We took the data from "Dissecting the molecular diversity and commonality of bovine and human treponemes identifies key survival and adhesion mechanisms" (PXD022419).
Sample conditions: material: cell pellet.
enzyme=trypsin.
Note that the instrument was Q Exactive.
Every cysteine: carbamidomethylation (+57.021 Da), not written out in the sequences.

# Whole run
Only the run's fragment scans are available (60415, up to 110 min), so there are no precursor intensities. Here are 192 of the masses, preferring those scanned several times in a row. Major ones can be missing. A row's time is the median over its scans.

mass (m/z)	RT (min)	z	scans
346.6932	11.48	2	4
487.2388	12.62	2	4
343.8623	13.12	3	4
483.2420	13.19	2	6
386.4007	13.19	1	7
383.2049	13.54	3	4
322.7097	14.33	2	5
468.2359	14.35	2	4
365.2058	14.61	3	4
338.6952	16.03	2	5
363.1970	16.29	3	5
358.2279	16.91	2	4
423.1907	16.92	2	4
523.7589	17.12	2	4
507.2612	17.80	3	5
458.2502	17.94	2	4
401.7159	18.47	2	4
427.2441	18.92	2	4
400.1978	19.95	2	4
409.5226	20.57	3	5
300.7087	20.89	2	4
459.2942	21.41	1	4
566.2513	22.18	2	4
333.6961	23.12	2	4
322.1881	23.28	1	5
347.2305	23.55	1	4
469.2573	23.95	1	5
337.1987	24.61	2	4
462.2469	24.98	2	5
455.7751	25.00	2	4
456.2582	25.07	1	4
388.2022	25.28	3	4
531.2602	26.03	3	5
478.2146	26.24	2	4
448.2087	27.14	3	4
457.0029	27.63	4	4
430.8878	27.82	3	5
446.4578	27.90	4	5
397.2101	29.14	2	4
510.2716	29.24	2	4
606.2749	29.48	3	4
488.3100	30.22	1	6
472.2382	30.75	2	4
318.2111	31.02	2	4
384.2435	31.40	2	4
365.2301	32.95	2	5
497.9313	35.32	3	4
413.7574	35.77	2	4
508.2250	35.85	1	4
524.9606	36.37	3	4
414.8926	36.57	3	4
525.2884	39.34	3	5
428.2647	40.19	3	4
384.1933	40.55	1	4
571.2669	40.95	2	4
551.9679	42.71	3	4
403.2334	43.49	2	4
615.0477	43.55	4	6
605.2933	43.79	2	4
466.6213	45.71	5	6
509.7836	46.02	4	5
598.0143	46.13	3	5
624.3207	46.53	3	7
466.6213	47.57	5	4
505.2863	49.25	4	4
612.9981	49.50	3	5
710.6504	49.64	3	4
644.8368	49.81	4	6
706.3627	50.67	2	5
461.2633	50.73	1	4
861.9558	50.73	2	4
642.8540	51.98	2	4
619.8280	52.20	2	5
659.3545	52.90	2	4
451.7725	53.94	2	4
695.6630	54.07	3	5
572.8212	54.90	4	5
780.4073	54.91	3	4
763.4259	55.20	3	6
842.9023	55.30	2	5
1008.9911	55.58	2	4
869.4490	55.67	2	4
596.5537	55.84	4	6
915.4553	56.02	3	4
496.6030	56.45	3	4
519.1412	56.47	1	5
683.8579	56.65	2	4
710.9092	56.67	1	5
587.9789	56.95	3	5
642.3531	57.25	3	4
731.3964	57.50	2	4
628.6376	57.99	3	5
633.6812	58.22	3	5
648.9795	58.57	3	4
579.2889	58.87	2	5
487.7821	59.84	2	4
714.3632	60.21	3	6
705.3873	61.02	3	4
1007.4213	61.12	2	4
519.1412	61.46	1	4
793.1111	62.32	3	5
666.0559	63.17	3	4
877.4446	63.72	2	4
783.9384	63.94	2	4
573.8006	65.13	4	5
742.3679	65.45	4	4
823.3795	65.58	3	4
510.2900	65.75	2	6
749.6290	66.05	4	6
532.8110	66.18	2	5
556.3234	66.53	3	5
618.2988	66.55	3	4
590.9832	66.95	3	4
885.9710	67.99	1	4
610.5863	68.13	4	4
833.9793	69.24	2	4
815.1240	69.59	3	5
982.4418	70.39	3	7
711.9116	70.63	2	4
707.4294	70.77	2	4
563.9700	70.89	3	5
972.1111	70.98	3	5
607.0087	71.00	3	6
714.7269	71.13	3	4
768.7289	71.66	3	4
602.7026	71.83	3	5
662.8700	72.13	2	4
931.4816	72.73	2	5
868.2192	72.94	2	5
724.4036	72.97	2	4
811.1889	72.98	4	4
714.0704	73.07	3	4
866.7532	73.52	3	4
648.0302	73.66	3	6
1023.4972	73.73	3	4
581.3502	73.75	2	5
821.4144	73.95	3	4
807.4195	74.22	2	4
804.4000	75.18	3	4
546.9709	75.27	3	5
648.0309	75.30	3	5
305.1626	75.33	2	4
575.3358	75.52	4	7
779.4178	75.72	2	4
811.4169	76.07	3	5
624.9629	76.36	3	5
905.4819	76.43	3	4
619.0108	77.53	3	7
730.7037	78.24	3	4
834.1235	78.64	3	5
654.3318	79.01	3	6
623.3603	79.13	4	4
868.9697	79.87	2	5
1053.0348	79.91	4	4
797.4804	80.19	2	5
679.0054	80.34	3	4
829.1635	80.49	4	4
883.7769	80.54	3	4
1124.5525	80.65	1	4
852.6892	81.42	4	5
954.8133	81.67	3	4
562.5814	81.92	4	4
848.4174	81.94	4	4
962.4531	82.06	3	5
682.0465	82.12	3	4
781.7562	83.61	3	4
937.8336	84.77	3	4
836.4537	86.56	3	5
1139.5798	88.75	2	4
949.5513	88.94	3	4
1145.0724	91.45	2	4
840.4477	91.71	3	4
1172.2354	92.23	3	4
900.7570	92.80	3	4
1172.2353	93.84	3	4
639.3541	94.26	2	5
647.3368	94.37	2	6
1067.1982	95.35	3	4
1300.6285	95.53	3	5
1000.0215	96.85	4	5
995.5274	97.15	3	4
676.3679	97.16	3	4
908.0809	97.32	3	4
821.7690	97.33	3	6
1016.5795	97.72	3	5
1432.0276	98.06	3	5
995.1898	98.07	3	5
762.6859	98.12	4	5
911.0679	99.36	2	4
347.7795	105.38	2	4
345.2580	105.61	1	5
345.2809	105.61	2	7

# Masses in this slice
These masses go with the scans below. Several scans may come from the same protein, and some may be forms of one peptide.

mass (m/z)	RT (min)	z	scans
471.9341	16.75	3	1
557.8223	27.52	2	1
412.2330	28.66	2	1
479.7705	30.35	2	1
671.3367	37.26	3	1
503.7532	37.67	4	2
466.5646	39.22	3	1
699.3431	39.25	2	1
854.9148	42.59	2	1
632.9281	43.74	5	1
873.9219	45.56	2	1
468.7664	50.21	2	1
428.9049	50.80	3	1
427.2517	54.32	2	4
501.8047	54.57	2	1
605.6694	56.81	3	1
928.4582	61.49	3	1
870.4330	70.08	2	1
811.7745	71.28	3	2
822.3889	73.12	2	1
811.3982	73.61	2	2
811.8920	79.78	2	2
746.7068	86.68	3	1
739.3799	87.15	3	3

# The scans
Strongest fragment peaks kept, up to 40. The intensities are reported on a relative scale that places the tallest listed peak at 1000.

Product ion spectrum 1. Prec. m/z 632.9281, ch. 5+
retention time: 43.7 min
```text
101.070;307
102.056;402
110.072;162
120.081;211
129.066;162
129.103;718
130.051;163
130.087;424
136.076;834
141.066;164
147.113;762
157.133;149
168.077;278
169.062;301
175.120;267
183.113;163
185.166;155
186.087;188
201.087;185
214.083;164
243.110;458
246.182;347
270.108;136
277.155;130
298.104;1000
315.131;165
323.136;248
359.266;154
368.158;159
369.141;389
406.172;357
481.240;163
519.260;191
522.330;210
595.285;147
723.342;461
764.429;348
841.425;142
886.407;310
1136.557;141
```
Candidates:
1. SGSAIVTDSGKDLPAAAGDIVVTGHNQSHSIR: 0.60
From: Cupin domain protein (FUT82_04570, A0A0B7GUV0, Treponema phagedenis), if the peptide is right
Fragment assignments:
```text
101.070;307 "Q immonium"
102.056;402 "n/a"
110.072;162 "H immonium"
120.081;211 "n/a"
129.066;162 "n/a"
129.103;718 "n/a"
130.051;163 "n/a"
130.087;424 "n/a"
136.076;834 "n/a"
141.066;164 "n/a"
147.113;762 "n/a"
157.133;149 "n/a"
168.077;278 "n/a"
169.062;301 "n/a"
175.120;267 "y1"
183.113;163 "n/a"
185.166;155 "n/a"
186.087;188 "n/a"
201.087;185 "n/a"
214.083;164 "b3-H2O"
243.110;458 "n/a"
246.182;347 "n/a"
270.108;136 "n/a"
277.155;130 "n/a"
298.104;1000 "n/a"
315.131;165 "n/a"
323.136;248 "n/a"
359.266;154 "n/a"
368.158;159 "n/a"
369.141;389 "n/a"
406.172;357 "n/a"
481.240;163 "y8-NH3++"
519.260;191 "n/a"
522.330;210 "n/a"
595.285;147 "n/a"
723.342;461 "n/a"
764.429;348 "n/a"
841.425;142 "y7"
886.407;310 "n/a"
1136.557;141 "y10"
```
Likely interfering peptide: QGEALNQYLVK (2+), giving 147.113: y1 | 186.087: b2 | 246.182: y2 | 315.131: b3 | 359.266: y3 | 522.330: y4 | 764.429: y6

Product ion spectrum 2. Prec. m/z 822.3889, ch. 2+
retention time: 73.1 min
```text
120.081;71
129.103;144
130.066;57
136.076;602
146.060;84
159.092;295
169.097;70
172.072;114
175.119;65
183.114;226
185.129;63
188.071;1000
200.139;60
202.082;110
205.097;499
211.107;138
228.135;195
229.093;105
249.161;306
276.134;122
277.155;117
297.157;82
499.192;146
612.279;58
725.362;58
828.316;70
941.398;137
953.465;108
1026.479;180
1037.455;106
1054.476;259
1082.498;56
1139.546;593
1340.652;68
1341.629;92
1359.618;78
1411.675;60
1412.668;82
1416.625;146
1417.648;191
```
Candidates:
1. LNGGYGEEVLINSAW, carrying a sodium ion in place of a proton (+21.982 Da) at an undetermined site: 0.90
From: Class B acid phosphatase (aphA, A0A0B7GUH3, Treponema phagedenis)
Fragment assignments:
```text
120.081;71 "n/a"
129.103;144 "n/a"
130.066;57 "n/a"
136.076;602 "Y immonium"
146.060;84 "n/a"
159.092;295 "W immonium"
169.097;70 "n/a"
172.072;114 "internal-NG"
175.119;65 "n/a"
183.114;226 "n/a"
185.129;63 "n/a"
188.071;1000 "n/a"
200.139;60 "a2"
202.082;110 "internal-NS"
205.097;499 "y1"
211.107;138 "b2-NH3"
228.135;195 "b2"
229.093;105 "internal-NGG"
249.161;306 "n/a"
276.134;122 "y2"
277.155;117 "n/a"
297.157;82 "n/a"
499.192;146 "n/a"
612.279;58 "n/a"
725.362;58 "n/a"
828.316;70 "n/a"
941.398;137 "b9"
953.465;108 "y8"
1026.479;180 "n/a"
1037.455;106 "b10-NH3"
1054.476;259 "b10"
1082.498;56 "y9"
1139.546;593 "y10"
1340.652;68 "n/a"
1341.629;92 "y12-H2O"
1359.618;78 "y12"
1411.675;60 "n/a"
1412.668;82 "n/a"
1416.625;146 "y13"
1417.648;191 "n/a"
```

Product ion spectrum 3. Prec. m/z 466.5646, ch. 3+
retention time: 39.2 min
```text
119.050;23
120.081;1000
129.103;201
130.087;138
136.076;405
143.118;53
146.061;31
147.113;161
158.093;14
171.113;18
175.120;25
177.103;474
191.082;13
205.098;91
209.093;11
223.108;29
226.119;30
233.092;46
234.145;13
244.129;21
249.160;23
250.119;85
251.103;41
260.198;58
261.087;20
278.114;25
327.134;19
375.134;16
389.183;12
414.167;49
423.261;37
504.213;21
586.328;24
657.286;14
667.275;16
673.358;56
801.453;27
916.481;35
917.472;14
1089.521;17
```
Candidates:
1. GFNYDKSYYIK: 0.99
From: Class B acid phosphatase (aphA, A0A0B7GUH3, Treponema phagedenis)
Fragment assignments:
```text
119.050;23 "n/a"
120.081;1000 "F immonium"
129.103;201 "y1-H2O"
130.087;138 "y1-NH3"
136.076;405 "Y immonium"
143.118;53 "n/a"
146.061;31 "n/a"
147.113;161 "y1"
158.093;14 "n/a"
171.113;18 "n/a"
175.120;25 "n/a"
177.103;474 "a2"
191.082;13 "n/a"
205.098;91 "b2"
209.093;11 "n/a"
223.108;29 "internal-SY-CO"
226.119;30 "n/a"
233.092;46 "internal-SY-H2O"
234.145;13 "n/a"
244.129;21 "internal-DK"
249.160;23 "n/a"
250.119;85 "internal-NY-CO"
251.103;41 "internal-SY"
260.198;58 "y2"
261.087;20 "n/a"
278.114;25 "internal-NY"
327.134;19 "internal-YY"
375.134;16 "n/a"
389.183;12 "n/a"
414.167;49 "internal-SYY"
423.261;37 "y3"
504.213;21 "n/a"
586.328;24 "y4"
657.286;14 "n/a"
667.275;16 "n/a"
673.358;56 "y5"
801.453;27 "y6"
916.481;35 "y7"
917.472;14 "n/a"
1089.521;17 "n/a"
```

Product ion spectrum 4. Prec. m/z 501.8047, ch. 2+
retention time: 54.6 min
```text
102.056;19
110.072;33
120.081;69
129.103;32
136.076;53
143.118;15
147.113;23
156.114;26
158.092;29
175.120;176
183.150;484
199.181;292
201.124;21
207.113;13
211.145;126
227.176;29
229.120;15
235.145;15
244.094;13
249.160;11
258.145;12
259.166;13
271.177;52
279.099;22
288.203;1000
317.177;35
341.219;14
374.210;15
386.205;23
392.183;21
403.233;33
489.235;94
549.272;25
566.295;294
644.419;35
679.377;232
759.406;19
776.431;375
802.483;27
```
Candidates:
1. LIPIYDIR: 0.99
From: ATP-binding cassette domain-containing protein (FUT82_12465, A0AAE6M8A9, Treponema phagedenis)
Fragment assignments:
```text
102.056;19 "n/a"
110.072;33 "n/a"
120.081;69 "n/a"
129.103;32 "n/a"
136.076;53 "Y immonium"
143.118;15 "n/a"
147.113;23 "n/a"
156.114;26 "n/a"
158.092;29 "y1-NH3"
175.120;176 "y1"
183.150;484 "internal-IP-CO"
199.181;292 "a2"
201.124;21 "internal-DI-CO"
207.113;13 "n/a"
211.145;126 "internal-IP"
227.176;29 "b2"
229.120;15 "internal-DI"
235.145;15 "n/a"
244.094;13 "n/a"
249.160;11 "n/a"
258.145;12 "n/a"
259.166;13 "n/a"
271.177;52 "y2-NH3"
279.099;22 "internal-YD"
288.203;1000 "y2"
317.177;35 "n/a"
341.219;14 "n/a"
374.210;15 "internal-PIY"
386.205;23 "y3-NH3"
392.183;21 "internal-IYD"
403.233;33 "y3"
489.235;94 "internal-PIYD"
549.272;25 "y4-NH3"
566.295;294 "y4"
644.419;35 "n/a"
679.377;232 "y5"
759.406;19 "y6-NH3"
776.431;375 "y6"
802.483;27 "n/a"
```

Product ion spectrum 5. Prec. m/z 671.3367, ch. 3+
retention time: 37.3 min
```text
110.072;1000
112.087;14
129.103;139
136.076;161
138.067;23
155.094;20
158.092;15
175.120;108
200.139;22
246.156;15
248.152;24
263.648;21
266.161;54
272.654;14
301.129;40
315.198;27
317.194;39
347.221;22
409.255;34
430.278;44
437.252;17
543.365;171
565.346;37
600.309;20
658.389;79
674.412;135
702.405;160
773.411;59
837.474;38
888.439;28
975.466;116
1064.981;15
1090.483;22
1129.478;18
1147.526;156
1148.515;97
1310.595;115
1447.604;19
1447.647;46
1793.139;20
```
Candidates:
1. HKVSIHYGDSDDDILAAR: 0.99
From: Class B acid phosphatase (aphA, A0A0B7GUH3, Treponema phagedenis)
Fragment assignments:
```text
110.072;1000 "H immonium"
112.087;14 "R-NH3 immonium"
129.103;139 "n/a"
136.076;161 "Y immonium"
138.067;23 "n/a"
155.094;20 "n/a"
158.092;15 "y1-NH3"
175.120;108 "y1"
200.139;22 "n/a"
246.156;15 "y2"
248.152;24 "b2-H2O"
263.648;21 "n/a"
266.161;54 "b2"
272.654;14 "n/a"
301.129;40 "internal-HY"
315.198;27 "n/a"
317.194;39 "y3"
347.221;22 "b3-H2O"
409.255;34 "n/a"
430.278;44 "y4"
437.252;17 "internal-VSIH"
543.365;171 "y5"
565.346;37 "b5"
600.309;20 "n/a"
658.389;79 "y6"
674.412;135 "a6"
702.405;160 "b6"
773.411;59 "y7"
837.474;38 "n/a"
888.439;28 "y8"
975.466;116 "y9"
1064.981;15 "n/a"
1090.483;22 "n/a"
1129.478;18 "n/a"
1147.526;156 "y11"
1148.515;97 "n/a"
1310.595;115 "y12"
1447.604;19 "n/a"
1447.647;46 "y13"
1793.139;20 "n/a"
```

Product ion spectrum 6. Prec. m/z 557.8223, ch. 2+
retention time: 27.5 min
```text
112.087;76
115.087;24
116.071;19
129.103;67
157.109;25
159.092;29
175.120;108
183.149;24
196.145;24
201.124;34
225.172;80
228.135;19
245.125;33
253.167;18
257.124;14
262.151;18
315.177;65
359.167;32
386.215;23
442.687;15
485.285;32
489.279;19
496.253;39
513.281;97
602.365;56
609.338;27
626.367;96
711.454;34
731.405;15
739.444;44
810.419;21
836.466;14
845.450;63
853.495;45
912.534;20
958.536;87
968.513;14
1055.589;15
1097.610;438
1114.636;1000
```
Candidates:
1. RLNEIINSR: 0.99
From: ATP-binding cassette domain-containing protein (FUT82_12465, A0AAE6M8A9, Treponema phagedenis)
Fragment assignments:
```text
112.087;76 "R-NH3 immonium"
115.087;24 "n/a"
116.071;19 "n/a"
129.103;67 "n/a"
157.109;25 "y1-H2O"
159.092;29 "n/a"
175.120;108 "y1"
183.149;24 "n/a"
196.145;24 "n/a"
201.124;34 "n/a"
225.172;80 "n/a"
228.135;19 "n/a"
245.125;33 "y2-NH3"
253.167;18 "b2-NH3"
257.124;14 "n/a"
262.151;18 "y2"
315.177;65 "n/a"
359.167;32 "y3-NH3"
386.215;23 "n/a"
442.687;15 "n/a"
485.285;32 "a4"
489.279;19 "y4"
496.253;39 "b4-NH3"
513.281;97 "b4"
602.365;56 "y5"
609.338;27 "b5-NH3"
626.367;96 "b5"
711.454;34 "a6"
731.405;15 "y6"
739.444;44 "b6"
810.419;21 "n/a"
836.466;14 "b7-NH3"
845.450;63 "y7"
853.495;45 "b7"
912.534;20 "n/a"
958.536;87 "y8"
968.513;14 "n/a"
1055.589;15 "n/a"
1097.610;438 "n/a"
1114.636;1000 "p"
```

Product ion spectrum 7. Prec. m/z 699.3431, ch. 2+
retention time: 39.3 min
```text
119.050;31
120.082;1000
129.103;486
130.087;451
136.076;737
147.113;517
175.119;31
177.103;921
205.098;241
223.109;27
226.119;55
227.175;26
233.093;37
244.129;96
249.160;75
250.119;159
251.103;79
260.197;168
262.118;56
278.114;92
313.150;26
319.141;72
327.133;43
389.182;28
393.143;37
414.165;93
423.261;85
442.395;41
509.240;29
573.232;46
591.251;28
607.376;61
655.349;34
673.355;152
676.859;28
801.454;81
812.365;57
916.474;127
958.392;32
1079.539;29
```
Same neutral mass as scan 3, at another charge and at about the same time. The peaks in common include scan 3's b2, y1, y2, y3, y5, y6 and y7.
Candidates:
1. GFNYDKSYYIK: 0.99
From: Class B acid phosphatase (aphA, A0A0B7GUH3, Treponema phagedenis)
Fragment assignments:
```text
119.050;31 "n/a"
120.082;1000 "F immonium"
129.103;486 "y1-H2O"
130.087;451 "y1-NH3"
136.076;737 "Y immonium"
147.113;517 "y1"
175.119;31 "n/a"
177.103;921 "a2"
205.098;241 "b2"
223.109;27 "internal-SY-CO"
226.119;55 "n/a"
227.175;26 "n/a"
233.093;37 "internal-SY-H2O"
244.129;96 "internal-DK"
249.160;75 "n/a"
250.119;159 "internal-NY-CO"
251.103;79 "internal-SY"
260.197;168 "y2"
262.118;56 "internal-FN"
278.114;92 "internal-NY"
313.150;26 "n/a"
319.141;72 "b3"
327.133;43 "internal-YY"
389.182;28 "n/a"
393.143;37 "internal-NYD"
414.165;93 "internal-SYY"
423.261;85 "y3"
442.395;41 "n/a"
509.240;29 "n/a"
573.232;46 "n/a"
591.251;28 "n/a"
607.376;61 "n/a"
655.349;34 "y5-H2O"
673.355;152 "y5"
676.859;28 "n/a"
801.454;81 "y6"
812.365;57 "b7"
916.474;127 "y7"
958.392;32 "b8-NH3"
1079.539;29 "y8"
```

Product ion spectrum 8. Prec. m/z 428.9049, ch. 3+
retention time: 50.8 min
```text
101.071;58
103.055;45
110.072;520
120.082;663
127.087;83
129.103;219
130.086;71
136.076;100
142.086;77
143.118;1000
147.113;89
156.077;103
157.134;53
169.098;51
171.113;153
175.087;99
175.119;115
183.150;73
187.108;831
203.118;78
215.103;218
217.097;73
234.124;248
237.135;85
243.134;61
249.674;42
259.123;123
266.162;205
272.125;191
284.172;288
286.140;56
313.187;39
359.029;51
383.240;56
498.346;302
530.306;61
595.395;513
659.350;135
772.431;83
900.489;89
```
Candidates:
1. GLDVGAIEFVHK: 0.99
From: ATP-binding cassette domain-containing protein (FUT82_12465, A0AAE6M8A9, Treponema phagedenis)
Fragment assignments:
```text
101.071;58 "n/a"
103.055;45 "n/a"
110.072;520 "H immonium"
120.082;663 "F immonium"
127.087;83 "n/a"
129.103;219 "y1-H2O"
130.086;71 "y1-NH3"
136.076;100 "n/a"
142.086;77 "n/a"
143.118;1000 "a2"
147.113;89 "y1"
156.077;103 "n/a"
157.134;53 "n/a"
169.098;51 "n/a"
171.113;153 "b2"
175.087;99 "n/a"
175.119;115 "n/a"
183.150;73 "n/a"
187.108;831 "internal-DV-CO"
203.118;78 "n/a"
215.103;218 "internal-DV"
217.097;73 "n/a"
234.124;248 "n/a"
237.135;85 "internal-VH"
243.134;61 "internal-IE"
249.674;42 "n/a"
259.123;123 "n/a"
266.162;205 "y2-H2O"
272.125;191 "internal-DVG"
284.172;288 "y2"
286.140;56 "b3"
313.187;39 "n/a"
359.029;51 "n/a"
383.240;56 "y3"
498.346;302 "n/a"
530.306;61 "y4"
595.395;513 "n/a"
659.350;135 "y5"
772.431;83 "y6"
900.489;89 "y8"
```

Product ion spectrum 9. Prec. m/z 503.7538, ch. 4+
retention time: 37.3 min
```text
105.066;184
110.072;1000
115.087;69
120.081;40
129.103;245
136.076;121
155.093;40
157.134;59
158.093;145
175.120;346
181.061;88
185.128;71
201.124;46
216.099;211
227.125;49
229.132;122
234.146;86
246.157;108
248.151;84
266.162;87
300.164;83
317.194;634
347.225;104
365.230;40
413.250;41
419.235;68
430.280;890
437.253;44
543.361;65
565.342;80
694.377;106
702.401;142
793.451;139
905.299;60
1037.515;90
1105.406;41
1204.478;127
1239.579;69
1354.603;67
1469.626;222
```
Same neutral mass as scan 5, in a different charge state and at about the same time. Recurring here: that scan's b2, b5, b6, y1, y2, y3, y4 and y5.
Candidates:
1. HKVSIHYGDSDDDILAAR: 0.98
From: Class B acid phosphatase (aphA, A0A0B7GUH3, Treponema phagedenis)
Fragment assignments:
```text
105.066;184 "n/a"
110.072;1000 "H immonium"
115.087;69 "n/a"
120.081;40 "n/a"
129.103;245 "n/a"
136.076;121 "Y immonium"
155.093;40 "n/a"
157.134;59 "internal-LA-CO"
158.093;145 "y1-NH3"
175.120;346 "y1"
181.061;88 "n/a"
185.128;71 "internal-LA"
201.124;46 "internal-SI"
216.099;211 "n/a"
227.125;49 "n/a"
229.132;122 "y2-NH3"
234.146;86 "n/a"
246.157;108 "y2"
248.151;84 "b2-H2O"
266.162;87 "b2"
300.164;83 "y3-NH3"
317.194;634 "y3"
347.225;104 "n/a"
365.230;40 "b3"
413.250;41 "y4-NH3"
419.235;68 "n/a"
430.280;890 "y4"
437.253;44 "internal-VSIH"
543.361;65 "y5"
565.342;80 "b5"
694.377;106 "n/a"
702.401;142 "b6"
793.451;139 "n/a"
905.299;60 "n/a"
1037.515;90 "b9"
1105.406;41 "n/a"
1204.478;127 "n/a"
1239.579;69 "b11"
1354.603;67 "b12"
1469.626;222 "b13"
```

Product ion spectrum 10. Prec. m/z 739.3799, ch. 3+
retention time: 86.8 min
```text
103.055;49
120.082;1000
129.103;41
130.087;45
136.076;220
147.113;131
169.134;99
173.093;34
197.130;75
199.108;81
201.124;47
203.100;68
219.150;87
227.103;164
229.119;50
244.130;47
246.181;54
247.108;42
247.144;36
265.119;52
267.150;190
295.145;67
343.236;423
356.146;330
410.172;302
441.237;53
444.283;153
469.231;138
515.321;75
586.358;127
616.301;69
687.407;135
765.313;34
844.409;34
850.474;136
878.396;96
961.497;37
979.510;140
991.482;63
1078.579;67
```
Candidates:
1. FFDLPEEIFVEYTAATPVK: 0.99
From: Class B acid phosphatase (aphA, A0A0B7GUH3, Treponema phagedenis)
Fragment assignments:
```text
103.055;49 "n/a"
120.082;1000 "F immonium"
129.103;41 "y1-H2O"
130.087;45 "y1-NH3"
136.076;220 "Y immonium"
147.113;131 "y1"
169.134;99 "internal-PV-CO"
173.093;34 "internal-TA"
197.130;75 "internal-PV"
199.108;81 "internal-TP"
201.124;47 "internal-DL-CO"
203.100;68 "n/a"
219.150;87 "internal-FV-CO"
227.103;164 "internal-PE"
229.119;50 "internal-DL"
244.130;47 "internal-TAA"
246.181;54 "y2"
247.108;42 "internal-YT-H2O"
247.144;36 "internal-FV"
265.119;52 "internal-YT"
267.150;190 "a2"
295.145;67 "b2"
343.236;423 "y3"
356.146;330 "internal-PEE"
410.172;302 "b3"
441.237;53 "n/a"
444.283;153 "y4"
469.231;138 "internal-LPEE"
515.321;75 "y5"
586.358;127 "y6"
616.301;69 "internal-PEEIF"
687.407;135 "y7"
765.313;34 "n/a"
844.409;34 "n/a"
850.474;136 "y8"
878.396;96 "b7"
961.497;37 "y17++"
979.510;140 "y9"
991.482;63 "b8"
1078.579;67 "y10"
```

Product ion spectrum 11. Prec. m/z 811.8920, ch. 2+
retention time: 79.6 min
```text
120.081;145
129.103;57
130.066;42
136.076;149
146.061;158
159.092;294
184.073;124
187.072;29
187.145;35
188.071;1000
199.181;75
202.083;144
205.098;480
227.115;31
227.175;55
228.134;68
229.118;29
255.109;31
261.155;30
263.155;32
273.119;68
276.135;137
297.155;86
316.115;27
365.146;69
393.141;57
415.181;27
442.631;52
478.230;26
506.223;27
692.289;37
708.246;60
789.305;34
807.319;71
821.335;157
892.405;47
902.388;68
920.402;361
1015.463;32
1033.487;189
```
Compared with scan 2, this peptide measures about 20.99 Da lighter. Recurring here: scan 2's y1 and y2. Moved by the same mass: that scan's b9 to 920.402, b10 to 1033.487.
Candidates:
1. LN[+0.9840]GGYGEEVLINSAW: 0.85
From: Class B acid phosphatase (aphA, A0A0B7GUH3, Treponema phagedenis)
Fragment assignments:
```text
120.081;145 "n/a"
129.103;57 "n/a"
130.066;42 "n/a"
136.076;149 "Y immonium"
146.061;158 "n/a"
159.092;294 "W immonium"
184.073;124 "internal-NS-H2O"
187.072;29 "internal-GE"
187.145;35 "n/a"
188.071;1000 "n/a"
199.181;75 "internal-LI-CO"
202.083;144 "internal-NS"
205.098;480 "y1"
227.115;31 "n/a"
227.175;55 "internal-LI"
228.134;68 "internal-IN"
229.118;29 "b2"
255.109;31 "internal-NSA-H2O"
261.155;30 "n/a"
263.155;32 "n/a"
273.119;68 "internal-NSA"
276.135;137 "y2"
297.155;86 "n/a"
316.115;27 "internal-GEE"
365.146;69 "n/a"
393.141;57 "internal-N[+0.9840]GGY"
415.181;27 "internal-GEEV"
442.631;52 "n/a"
478.230;26 "a5"
506.223;27 "b5"
692.289;37 "b7"
708.246;60 "n/a"
789.305;34 "n/a"
807.319;71 "n/a"
821.335;157 "b8"
892.405;47 "a9"
902.388;68 "b9-H2O"
920.402;361 "b9"
1015.463;32 "n/a"
1033.487;189 "b10"
```

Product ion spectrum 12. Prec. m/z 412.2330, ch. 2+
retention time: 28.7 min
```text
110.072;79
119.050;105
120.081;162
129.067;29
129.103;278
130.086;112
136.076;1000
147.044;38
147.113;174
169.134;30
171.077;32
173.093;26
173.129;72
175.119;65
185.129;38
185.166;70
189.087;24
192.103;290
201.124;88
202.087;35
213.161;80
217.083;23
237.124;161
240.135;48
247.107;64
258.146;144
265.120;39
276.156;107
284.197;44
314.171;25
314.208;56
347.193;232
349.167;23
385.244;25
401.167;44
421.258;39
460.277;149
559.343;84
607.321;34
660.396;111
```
Candidates:
1. YTVLAEK: 0.99
From: ATP-binding cassette domain-containing protein (FUT82_12465, A0AAE6M8A9, Treponema phagedenis)
Fragment assignments:
```text
110.072;79 "n/a"
119.050;105 "n/a"
120.081;162 "n/a"
129.067;29 "n/a"
129.103;278 "y1-H2O"
130.086;112 "y1-NH3"
136.076;1000 "Y immonium"
147.044;38 "n/a"
147.113;174 "y1"
169.134;30 "n/a"
171.077;32 "n/a"
173.093;26 "n/a"
173.129;72 "internal-TV-CO"
175.119;65 "n/a"
185.129;38 "internal-LA"
185.166;70 "internal-VL-CO"
189.087;24 "n/a"
192.103;290 "n/a"
201.124;88 "internal-TV"
202.087;35 "n/a"
213.161;80 "internal-VL"
217.083;23 "n/a"
237.124;161 "a2"
240.135;48 "n/a"
247.107;64 "b2-H2O"
258.146;144 "y2-H2O"
265.120;39 "b2"
276.156;107 "y2"
284.197;44 "internal-VLA"
314.171;25 "internal-LAE"
314.208;56 "internal-TVL"
347.193;232 "y3"
349.167;23 "n/a"
385.244;25 "internal-TVLA"
401.167;44 "n/a"
421.258;39 "n/a"
460.277;149 "y4"
559.343;84 "y5"
607.321;34 "n/a"
660.396;111 "y6"
```

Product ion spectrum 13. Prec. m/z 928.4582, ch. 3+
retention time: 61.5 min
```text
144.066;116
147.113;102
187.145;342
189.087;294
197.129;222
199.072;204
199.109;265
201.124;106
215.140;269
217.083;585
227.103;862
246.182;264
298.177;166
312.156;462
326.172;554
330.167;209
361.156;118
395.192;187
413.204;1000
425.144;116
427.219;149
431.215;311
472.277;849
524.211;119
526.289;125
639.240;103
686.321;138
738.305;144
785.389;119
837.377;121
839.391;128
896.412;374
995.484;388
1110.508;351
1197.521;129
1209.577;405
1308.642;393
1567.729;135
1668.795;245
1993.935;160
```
Candidates: unassigned

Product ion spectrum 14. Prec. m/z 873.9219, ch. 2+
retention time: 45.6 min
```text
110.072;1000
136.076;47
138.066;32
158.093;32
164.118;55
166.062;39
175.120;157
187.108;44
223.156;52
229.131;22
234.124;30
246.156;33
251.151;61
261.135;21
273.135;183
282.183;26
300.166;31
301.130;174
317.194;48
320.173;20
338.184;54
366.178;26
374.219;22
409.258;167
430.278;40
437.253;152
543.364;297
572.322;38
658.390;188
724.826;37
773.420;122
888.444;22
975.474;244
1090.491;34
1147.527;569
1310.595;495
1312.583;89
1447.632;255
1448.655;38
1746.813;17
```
Compared with scan 9, this peptide measures about 265.16 Da lighter. Shared peaks include that scan's y1, y2, y3, y4 and y5. Moved by the same mass: scan 9's b6 to 437.253 (b4 here).
Candidates:
1. VSIHYGDSDDDILAAR: 0.99
From: Class B acid phosphatase (aphA, A0A0B7GUH3, Treponema phagedenis)
Fragment assignments:
```text
110.072;1000 "H immonium"
136.076;47 "Y immonium"
138.066;32 "n/a"
158.093;32 "y1-NH3"
164.118;55 "n/a"
166.062;39 "n/a"
175.120;157 "y1"
187.108;44 "b2"
223.156;52 "internal-IH-CO"
229.131;22 "y2-NH3"
234.124;30 "n/a"
246.156;33 "y2"
251.151;61 "internal-IH"
261.135;21 "n/a"
273.135;183 "internal-HY-CO"
282.183;26 "b3-H2O"
300.166;31 "y3-NH3"
301.130;174 "internal-HY"
317.194;48 "y3"
320.173;20 "internal-SIH-H2O"
338.184;54 "internal-SIH"
366.178;26 "n/a"
374.219;22 "n/a"
409.258;167 "a4"
430.278;40 "y4"
437.253;152 "b4"
543.364;297 "y5"
572.322;38 "n/a"
658.390;188 "y6"
724.826;37 "n/a"
773.420;122 "y7"
888.444;22 "y8"
975.474;244 "y9"
1090.491;34 "y10"
1147.527;569 "y11"
1310.595;495 "y12"
1312.583;89 "n/a"
1447.632;255 "y13"
1448.655;38 "n/a"
1746.813;17 "n/a"
```

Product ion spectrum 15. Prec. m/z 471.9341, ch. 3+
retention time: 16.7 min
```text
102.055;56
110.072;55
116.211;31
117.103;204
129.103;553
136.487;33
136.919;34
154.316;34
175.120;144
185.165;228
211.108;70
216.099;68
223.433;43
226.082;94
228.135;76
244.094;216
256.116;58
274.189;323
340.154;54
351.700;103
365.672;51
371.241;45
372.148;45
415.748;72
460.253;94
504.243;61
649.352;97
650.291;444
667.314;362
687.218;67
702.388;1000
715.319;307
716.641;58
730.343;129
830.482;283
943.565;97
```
Candidates:
1. VQNELKGGKGEVR: 0.99
From: Cupin domain protein (FUT82_04570, A0A0B7GUV0, Treponema phagedenis)
Fragment assignments:
```text
102.055;56 "E immonium"
110.072;55 "n/a"
116.211;31 "n/a"
117.103;204 "n/a"
129.103;553 "n/a"
136.487;33 "n/a"
136.919;34 "n/a"
154.316;34 "n/a"
175.120;144 "y1"
185.165;228 "n/a"
211.108;70 "b2-NH3"
216.099;68 "internal-NE-CO"
223.433;43 "n/a"
226.082;94 "internal-NE-H2O"
228.135;76 "b2"
244.094;216 "internal-NE"
256.116;58 "n/a"
274.189;323 "y2"
340.154;54 "n/a"
351.700;103 "y7++"
365.672;51 "n/a"
371.241;45 "internal-KGGK"
372.148;45 "n/a"
415.748;72 "y8++"
460.253;94 "y4"
504.243;61 "n/a"
649.352;97 "y12-NH3++"
650.291;444 "n/a"
667.314;362 "n/a"
687.218;67 "n/a"
702.388;1000 "y7"
715.319;307 "n/a"
716.641;58 "n/a"
730.343;129 "n/a"
830.482;283 "y8"
943.565;97 "y9"
```

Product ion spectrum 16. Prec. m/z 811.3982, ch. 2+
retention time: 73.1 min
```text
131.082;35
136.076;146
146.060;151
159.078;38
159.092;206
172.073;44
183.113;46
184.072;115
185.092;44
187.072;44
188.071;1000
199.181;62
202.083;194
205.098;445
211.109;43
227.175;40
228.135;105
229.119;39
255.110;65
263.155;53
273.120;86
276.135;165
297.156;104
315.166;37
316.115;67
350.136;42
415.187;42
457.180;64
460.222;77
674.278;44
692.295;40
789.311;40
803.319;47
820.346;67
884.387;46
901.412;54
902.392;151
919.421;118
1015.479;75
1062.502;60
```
Relative to scan 11, this peptide measures about 0.99 Da lighter. Recurring here: scan 11's y1 and y2. Moved by the same mass: scan 11's b2 to 228.135, b8 to 820.346, b9 to 919.421.
Candidates:
1. LNGGYGEEVLINSAW: 0.90
From: Class B acid phosphatase (aphA, A0A0B7GUH3, Treponema phagedenis)
Fragment assignments:
```text
131.082;35 "n/a"
136.076;146 "Y immonium"
146.060;151 "n/a"
159.078;38 "n/a"
159.092;206 "W immonium"
172.073;44 "n/a"
183.113;46 "n/a"
184.072;115 "n/a"
185.092;44 "n/a"
187.072;44 "n/a"
188.071;1000 "n/a"
199.181;62 "n/a"
202.083;194 "n/a"
205.098;445 "y1"
211.109;43 "b2-NH3"
227.175;40 "n/a"
228.135;105 "b2"
229.119;39 "n/a"
255.110;65 "internal-NSA-H2O"
263.155;53 "n/a"
273.120;86 "internal-NSA"
276.135;165 "y2"
297.156;104 "internal-INS-H2O"
315.166;37 "internal-INS"
316.115;67 "internal-GEE"
350.136;42 "internal-YGE"
415.187;42 "internal-GEEV"
457.180;64 "n/a"
460.222;77 "n/a"
674.278;44 "b7-NH3"
692.295;40 "n/a"
789.311;40 "n/a"
803.319;47 "b8-NH3"
820.346;67 "b8"
884.387;46 "n/a"
901.412;54 "b9-H2O"
902.392;151 "b9-NH3"
919.421;118 "b9"
1015.479;75 "b10-NH3"
1062.502;60 "n/a"
```

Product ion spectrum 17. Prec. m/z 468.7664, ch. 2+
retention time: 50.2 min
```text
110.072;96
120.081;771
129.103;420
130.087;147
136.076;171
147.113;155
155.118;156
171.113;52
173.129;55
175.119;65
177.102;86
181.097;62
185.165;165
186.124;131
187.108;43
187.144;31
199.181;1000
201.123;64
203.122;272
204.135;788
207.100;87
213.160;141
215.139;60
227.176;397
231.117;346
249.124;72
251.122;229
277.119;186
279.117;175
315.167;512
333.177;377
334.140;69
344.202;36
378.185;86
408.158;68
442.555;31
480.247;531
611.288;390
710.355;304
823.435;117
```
Candidates:
1. ILVMFEGK: 0.99
From: ATP-binding cassette domain-containing protein (FUT82_12465, A0AAE6M8A9, Treponema phagedenis)
Fragment assignments:
```text
110.072;96 "n/a"
120.081;771 "F immonium"
129.103;420 "y1-H2O"
130.087;147 "y1-NH3"
136.076;171 "n/a"
147.113;155 "y1"
155.118;156 "n/a"
171.113;52 "n/a"
173.129;55 "n/a"
175.119;65 "n/a"
177.102;86 "n/a"
181.097;62 "n/a"
185.165;165 "internal-LV-CO"
186.124;131 "y2-H2O"
187.108;43 "y2-NH3"
187.144;31 "n/a"
199.181;1000 "a2"
201.123;64 "n/a"
203.122;272 "internal-VM-CO"
204.135;788 "y2"
207.100;87 "n/a"
213.160;141 "internal-LV"
215.139;60 "n/a"
227.176;397 "b2"
231.117;346 "internal-VM"
249.124;72 "internal-FE-CO"
251.122;229 "internal-MF-CO"
277.119;186 "internal-FE"
279.117;175 "internal-MF"
315.167;512 "y3-H2O"
333.177;377 "y3"
334.140;69 "internal-FEG"
344.202;36 "internal-LVM"
378.185;86 "internal-VMF"
408.158;68 "internal-MFE"
442.555;31 "n/a"
480.247;531 "y4"
611.288;390 "y5"
710.355;304 "y6"
823.435;117 "y7"
```

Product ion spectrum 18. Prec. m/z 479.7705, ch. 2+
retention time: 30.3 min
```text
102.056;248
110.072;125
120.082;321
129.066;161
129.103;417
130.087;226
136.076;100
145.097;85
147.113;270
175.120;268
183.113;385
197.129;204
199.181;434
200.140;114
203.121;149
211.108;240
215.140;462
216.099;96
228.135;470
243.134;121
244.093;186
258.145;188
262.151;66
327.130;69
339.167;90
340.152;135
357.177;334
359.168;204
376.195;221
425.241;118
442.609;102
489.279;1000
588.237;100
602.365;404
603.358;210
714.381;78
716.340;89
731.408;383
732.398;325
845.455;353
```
Against scan 6, the neutral mass is about 156.10 Da lighter. Recurring here: scan 6's y1, y2, y4, y5, y6 and y7. Shifted by that mass: scan 6's b4 to 357.177 (b3 here).
Candidates:
1. LNEIINSR: 0.99
From: ATP-binding cassette domain-containing protein (FUT82_12465, A0AAE6M8A9, Treponema phagedenis)
Fragment assignments:
```text
102.056;248 "E immonium"
110.072;125 "n/a"
120.082;321 "n/a"
129.066;161 "n/a"
129.103;417 "n/a"
130.087;226 "n/a"
136.076;100 "n/a"
145.097;85 "n/a"
147.113;270 "n/a"
175.120;268 "y1"
183.113;385 "n/a"
197.129;204 "n/a"
199.181;434 "n/a"
200.140;114 "a2"
203.121;149 "n/a"
211.108;240 "b2-NH3"
215.140;462 "internal-EI-CO"
216.099;96 "internal-NE-CO"
228.135;470 "b2"
243.134;121 "internal-EI"
244.093;186 "internal-NE"
258.145;188 "n/a"
262.151;66 "y2"
327.130;69 "n/a"
339.167;90 "b3-H2O"
340.152;135 "b3-NH3"
357.177;334 "b3"
359.168;204 "y3-NH3"
376.195;221 "y3"
425.241;118 "n/a"
442.609;102 "n/a"
489.279;1000 "y4"
588.237;100 "n/a"
602.365;404 "y5"
603.358;210 "n/a"
714.381;78 "y6-NH3"
716.340;89 "n/a"
731.408;383 "y6"
732.398;325 "n/a"
845.455;353 "y7"
```

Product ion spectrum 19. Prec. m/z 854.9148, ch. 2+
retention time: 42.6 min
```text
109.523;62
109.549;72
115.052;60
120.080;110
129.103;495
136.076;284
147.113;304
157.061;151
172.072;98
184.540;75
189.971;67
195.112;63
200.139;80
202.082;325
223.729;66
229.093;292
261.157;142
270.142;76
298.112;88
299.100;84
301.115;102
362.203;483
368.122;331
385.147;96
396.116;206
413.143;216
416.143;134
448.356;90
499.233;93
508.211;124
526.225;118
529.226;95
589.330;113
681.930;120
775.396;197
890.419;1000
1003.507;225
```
Candidates:
1. SNGGNIYLN[+0.9840]GENITNK: 0.80
From: ATP-binding cassette domain-containing protein (FUT82_12465, A0AAE6M8A9, Treponema phagedenis), if the peptide is right
Fragment assignments:
```text
109.523;62 "n/a"
109.549;72 "n/a"
115.052;60 "internal-GG"
120.080;110 "n/a"
129.103;495 "y1-H2O"
136.076;284 "Y immonium"
147.113;304 "y1"
157.061;151 "n/a"
172.072;98 "internal-NG"
184.540;75 "n/a"
189.971;67 "n/a"
195.112;63 "n/a"
200.139;80 "n/a"
202.082;325 "b2"
223.729;66 "n/a"
229.093;292 "internal-NGG"
261.157;142 "y2"
270.142;76 "n/a"
298.112;88 "b4-H2O"
299.100;84 "b4-NH3"
301.115;102 "internal-GEN"
362.203;483 "y3"
368.122;331 "n/a"
385.147;96 "n/a"
396.116;206 "n/a"
413.143;216 "b5-NH3"
416.143;134 "internal-N[+0.9840]GEN"
448.356;90 "n/a"
499.233;93 "n/a"
508.211;124 "n/a"
526.225;118 "b6-NH3"
529.226;95 "n/a"
589.330;113 "y5"
681.930;120 "n/a"
775.396;197 "y7"
890.419;1000 "y8"
1003.507;225 "y9"
```

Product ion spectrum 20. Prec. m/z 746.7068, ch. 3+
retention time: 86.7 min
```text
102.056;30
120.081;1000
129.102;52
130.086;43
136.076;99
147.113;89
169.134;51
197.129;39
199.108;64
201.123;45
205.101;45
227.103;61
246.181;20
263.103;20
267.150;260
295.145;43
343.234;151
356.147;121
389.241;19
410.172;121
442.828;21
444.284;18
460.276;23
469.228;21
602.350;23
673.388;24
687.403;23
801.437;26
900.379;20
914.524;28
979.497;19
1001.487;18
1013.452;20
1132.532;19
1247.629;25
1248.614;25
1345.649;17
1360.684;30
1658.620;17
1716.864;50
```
Relative to scan 10, this peptide measures about 21.98 Da heavier. Recurring here: that scan's b2, b3, y1, y2, y3, y4 and y7. Moved by the same mass: scan 10's y9 to 1001.487.
Candidates:
1. FFDLPEEIFVEYTAATPVK + a sodium ion in place of a proton (+21.982 Da) (site open): 0.90
From: Class B acid phosphatase (aphA, A0A0B7GUH3, Treponema phagedenis)
Fragment assignments:
```text
102.056;30 "E immonium"
120.081;1000 "F immonium"
129.102;52 "y1-H2O"
130.086;43 "y1-NH3"
136.076;99 "Y immonium"
147.113;89 "y1"
169.134;51 "internal-PV-CO"
197.129;39 "internal-PV"
199.108;64 "internal-TP"
201.123;45 "n/a"
205.101;45 "n/a"
227.103;61 "internal-PE"
246.181;20 "y2"
263.103;20 "internal-FD"
267.150;260 "a2"
295.145;43 "b2"
343.234;151 "y3"
356.147;121 "internal-PEE"
389.241;19 "n/a"
410.172;121 "b3"
442.828;21 "n/a"
444.284;18 "y4"
460.276;23 "n/a"
469.228;21 "internal-LPEE"
602.350;23 "n/a"
673.388;24 "n/a"
687.403;23 "y7"
801.437;26 "n/a"
900.379;20 "n/a"
914.524;28 "n/a"
979.497;19 "n/a"
1001.487;18 "y9"
1013.452;20 "n/a"
1132.532;19 "n/a"
1247.629;25 "y11"
1248.614;25 "n/a"
1345.649;17 "n/a"
1360.684;30 "n/a"
1658.620;17 "n/a"
1716.864;50 "n/a"
```

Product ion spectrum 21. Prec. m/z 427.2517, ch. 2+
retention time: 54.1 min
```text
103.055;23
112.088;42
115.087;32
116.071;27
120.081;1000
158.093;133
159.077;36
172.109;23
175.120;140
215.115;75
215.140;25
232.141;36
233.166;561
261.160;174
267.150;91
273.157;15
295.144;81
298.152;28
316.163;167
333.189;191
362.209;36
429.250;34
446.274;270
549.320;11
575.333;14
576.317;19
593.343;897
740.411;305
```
Candidates:
1. IFFITGR: 0.99
From: Class B acid phosphatase (aphA, A0A0B7GUH3, Treponema phagedenis)
Fragment assignments:
```text
103.055;23 "n/a"
112.088;42 "R-NH3 immonium"
115.087;32 "n/a"
116.071;27 "n/a"
120.081;1000 "F immonium"
158.093;133 "y1-NH3"
159.077;36 "internal-TG"
172.109;23 "n/a"
175.120;140 "y1"
215.115;75 "y2-NH3"
215.140;25 "internal-IT"
232.141;36 "y2"
233.166;561 "a2"
261.160;174 "b2"
267.150;91 "internal-FF-CO"
273.157;15 "n/a"
295.144;81 "internal-FF"
298.152;28 "n/a"
316.163;167 "y3-NH3"
333.189;191 "y3"
362.209;36 "internal-FIT"
429.250;34 "y4-NH3"
446.274;270 "y4"
549.320;11 "n/a"
575.333;14 "y5-H2O"
576.317;19 "y5-NH3"
593.343;897 "y5"
740.411;305 "y6"
```

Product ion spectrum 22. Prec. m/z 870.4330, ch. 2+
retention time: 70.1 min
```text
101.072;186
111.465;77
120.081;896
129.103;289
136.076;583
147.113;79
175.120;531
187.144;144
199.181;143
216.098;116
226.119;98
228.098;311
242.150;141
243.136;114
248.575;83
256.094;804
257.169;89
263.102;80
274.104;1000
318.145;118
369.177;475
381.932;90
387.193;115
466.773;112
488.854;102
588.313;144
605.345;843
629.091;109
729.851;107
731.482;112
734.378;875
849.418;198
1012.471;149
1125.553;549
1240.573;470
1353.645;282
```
Candidates:
1. DGTLIDLYDEPYGIR: 0.99
From: Beta-glucuronidase (uidA, A0AAE6IRN6, Treponema phagedenis)
Fragment assignments:
```text
101.072;186 "n/a"
111.465;77 "n/a"
120.081;896 "n/a"
129.103;289 "n/a"
136.076;583 "Y immonium"
147.113;79 "n/a"
175.120;531 "y1"
187.144;144 "n/a"
199.181;143 "n/a"
216.098;116 "n/a"
226.119;98 "n/a"
228.098;311 "n/a"
242.150;141 "n/a"
243.136;114 "n/a"
248.575;83 "n/a"
256.094;804 "b3-H2O"
257.169;89 "n/a"
263.102;80 "n/a"
274.104;1000 "b3"
318.145;118 "internal-PYG"
369.177;475 "b4-H2O"
381.932;90 "n/a"
387.193;115 "b4"
466.773;112 "n/a"
488.854;102 "n/a"
588.313;144 "y5-NH3"
605.345;843 "y5"
629.091;109 "n/a"
729.851;107 "n/a"
731.482;112 "n/a"
734.378;875 "y6"
849.418;198 "y7"
1012.471;149 "y8"
1125.553;549 "y9"
1240.573;470 "y10"
1353.645;282 "y11"
```

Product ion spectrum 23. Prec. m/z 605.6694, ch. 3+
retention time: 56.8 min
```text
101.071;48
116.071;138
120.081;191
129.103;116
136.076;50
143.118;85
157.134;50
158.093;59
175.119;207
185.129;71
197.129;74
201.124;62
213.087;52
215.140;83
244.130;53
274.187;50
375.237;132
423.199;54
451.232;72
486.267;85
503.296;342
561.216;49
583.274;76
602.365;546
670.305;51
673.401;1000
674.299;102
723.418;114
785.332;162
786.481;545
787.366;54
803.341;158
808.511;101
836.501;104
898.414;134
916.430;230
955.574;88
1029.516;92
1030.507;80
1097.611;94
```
Candidates:
1. EIDKDSDLLLAVQTVR: 0.99
From: ATP-binding cassette domain-containing protein (FUT82_12465, A0AAE6M8A9, Treponema phagedenis)
Fragment assignments:
```text
101.071;48 "Q immonium"
116.071;138 "n/a"
120.081;191 "n/a"
129.103;116 "n/a"
136.076;50 "n/a"
143.118;85 "n/a"
157.134;50 "internal-LA-CO"
158.093;59 "y1-NH3"
175.119;207 "y1"
185.129;71 "internal-LA"
197.129;74 "n/a"
201.124;62 "internal-TV"
213.087;52 "n/a"
215.140;83 "a2"
244.130;53 "internal-DK"
274.187;50 "y2"
375.237;132 "y3"
423.199;54 "n/a"
451.232;72 "n/a"
486.267;85 "y4-NH3"
503.296;342 "y4"
561.216;49 "n/a"
583.274;76 "b5-H2O"
602.365;546 "y5"
670.305;51 "b6-H2O"
673.401;1000 "y6"
674.299;102 "n/a"
723.418;114 "n/a"
785.332;162 "b7-H2O"
786.481;545 "y7"
787.366;54 "n/a"
803.341;158 "b7"
808.511;101 "n/a"
836.501;104 "n/a"
898.414;134 "b8-H2O"
916.430;230 "b8"
955.574;88 "n/a"
1029.516;92 "b9"
1030.507;80 "n/a"
1097.611;94 "n/a"
```

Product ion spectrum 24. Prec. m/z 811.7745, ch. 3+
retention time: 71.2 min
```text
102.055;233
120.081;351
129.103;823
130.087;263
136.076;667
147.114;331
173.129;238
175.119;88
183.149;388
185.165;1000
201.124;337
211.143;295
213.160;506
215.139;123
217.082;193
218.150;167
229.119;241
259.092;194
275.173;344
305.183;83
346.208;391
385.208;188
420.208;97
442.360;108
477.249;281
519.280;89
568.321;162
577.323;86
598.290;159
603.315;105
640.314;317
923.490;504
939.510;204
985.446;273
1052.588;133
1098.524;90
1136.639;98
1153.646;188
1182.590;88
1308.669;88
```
Candidates:
1. IVGDLKPSEITVEELGLYMAGAK: 0.99
From: ATP-binding cassette domain-containing protein (FUT82_12465, A0AAE6M8A9, Treponema phagedenis)
Fragment assignments:
```text
102.055;233 "E immonium"
120.081;351 "n/a"
129.103;823 "y1-H2O"
130.087;263 "y1-NH3"
136.076;667 "Y immonium"
147.114;331 "y1"
173.129;238 "n/a"
175.119;88 "n/a"
183.149;388 "n/a"
185.165;1000 "a2"
201.124;337 "y2-NH3"
211.143;295 "n/a"
213.160;506 "b2"
215.139;123 "internal-IT"
217.082;193 "n/a"
218.150;167 "y2"
229.119;241 "internal-DL"
259.092;194 "internal-EE"
275.173;344 "y3"
305.183;83 "b6-NH3++"
346.208;391 "y4"
385.208;188 "b4"
420.208;97 "n/a"
442.360;108 "n/a"
477.249;281 "y5"
519.280;89 "n/a"
568.321;162 "b11-H2O++"
577.323;86 "b11++"
598.290;159 "n/a"
603.315;105 "n/a"
640.314;317 "y6"
923.490;504 "y9"
939.510;204 "b9"
985.446;273 "n/a"
1052.588;133 "b10"
1098.524;90 "n/a"
1136.639;98 "b11-NH3"
1153.646;188 "b11"
1182.590;88 "n/a"
1308.669;88 "n/a"
```
Likely interfering peptide: TDEAPNSAIDIPLLSTYDVDSAK (3+), giving 217.082: b2 | 420.208: y4 | 519.280: y5 | 985.446: y9 | 1308.669: y12

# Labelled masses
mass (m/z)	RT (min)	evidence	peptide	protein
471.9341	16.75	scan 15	VQNELKGGKGEVR	Cupin domain protein (A0A0B7GUV0)
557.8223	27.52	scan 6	RLNEIINSR	ATP-binding cassette domain-containing protein (A0AAE6M8A9)
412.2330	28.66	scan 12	YTVLAEK	ATP-binding cassette domain-containing protein (A0AAE6M8A9)
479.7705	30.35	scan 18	LNEIINSR	ATP-binding cassette domain-containing protein (A0AAE6M8A9)
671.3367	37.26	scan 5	HKVSIHYGDSDDDILAAR	aphA
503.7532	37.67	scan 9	HKVSIHYGDSDDDILAAR	aphA
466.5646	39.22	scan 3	GFNYDKSYYIK	aphA
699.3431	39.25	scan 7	GFNYDKSYYIK	aphA
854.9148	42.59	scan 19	SNGGNIYLN[+0.9840]GENITNK (uncertain)	ATP-binding cassette domain-containing protein (A0AAE6M8A9), if the peptide is right
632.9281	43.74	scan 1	SGSAIVTDSGKDLPAAAGDIVVTGHNQSHSIR (uncertain)	Cupin domain protein (A0A0B7GUV0), if the peptide is right
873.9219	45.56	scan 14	VSIHYGDSDDDILAAR	aphA
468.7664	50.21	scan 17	ILVMFEGK	ATP-binding cassette domain-containing protein (A0AAE6M8A9)
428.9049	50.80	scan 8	GLDVGAIEFVHK	ATP-binding cassette domain-containing protein (A0AAE6M8A9)
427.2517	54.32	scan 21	IFFITGR	aphA
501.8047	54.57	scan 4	LIPIYDIR	ATP-binding cassette domain-containing protein (A0AAE6M8A9)
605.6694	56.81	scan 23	EIDKDSDLLLAVQTVR	ATP-binding cassette domain-containing protein (A0AAE6M8A9)
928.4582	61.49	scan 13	no label	-
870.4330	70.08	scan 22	DGTLIDLYDEPYGIR	uidA
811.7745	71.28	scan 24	IVGDLKPSEITVEELGLYMAGAK	ATP-binding cassette domain-containing protein (A0AAE6M8A9)
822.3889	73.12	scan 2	LNGGYGEEVLINSAW + a sodium ion in place of a proton (+21.982 Da) (site open)	aphA
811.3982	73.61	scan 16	LNGGYGEEVLINSAW	aphA
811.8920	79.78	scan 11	LN[+0.9840]GGYGEEVLINSAW	aphA
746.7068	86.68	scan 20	FFDLPEEIFVEYTAATPVK, carrying a sodium ion in place of a proton (+21.982 Da) at an undetermined site	aphA
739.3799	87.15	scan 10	FFDLPEEIFVEYTAATPVK	aphA

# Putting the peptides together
- Scans 2, 3, 5, 7, 9, 10, 11, 14, 16, 20 and 21: 6 peptides of Class B acid phosphatase (aphA, A0A0B7GUH3, Treponema phagedenis). These scans cover residues 142-148, 169-198, 200-217 and 238-252 of its 252 residues.
- Scans 4, 6, 8, 12, 17, 18, 23 and 24: 8 peptides of ATP-binding cassette domain-containing protein (FUT82_12465, A0AAE6M8A9, Treponema phagedenis). These scans cover residues 91-97, 111-119, 335-342, 367-394 and 423-453 of its 455 residues. Scan 19 may belong here too.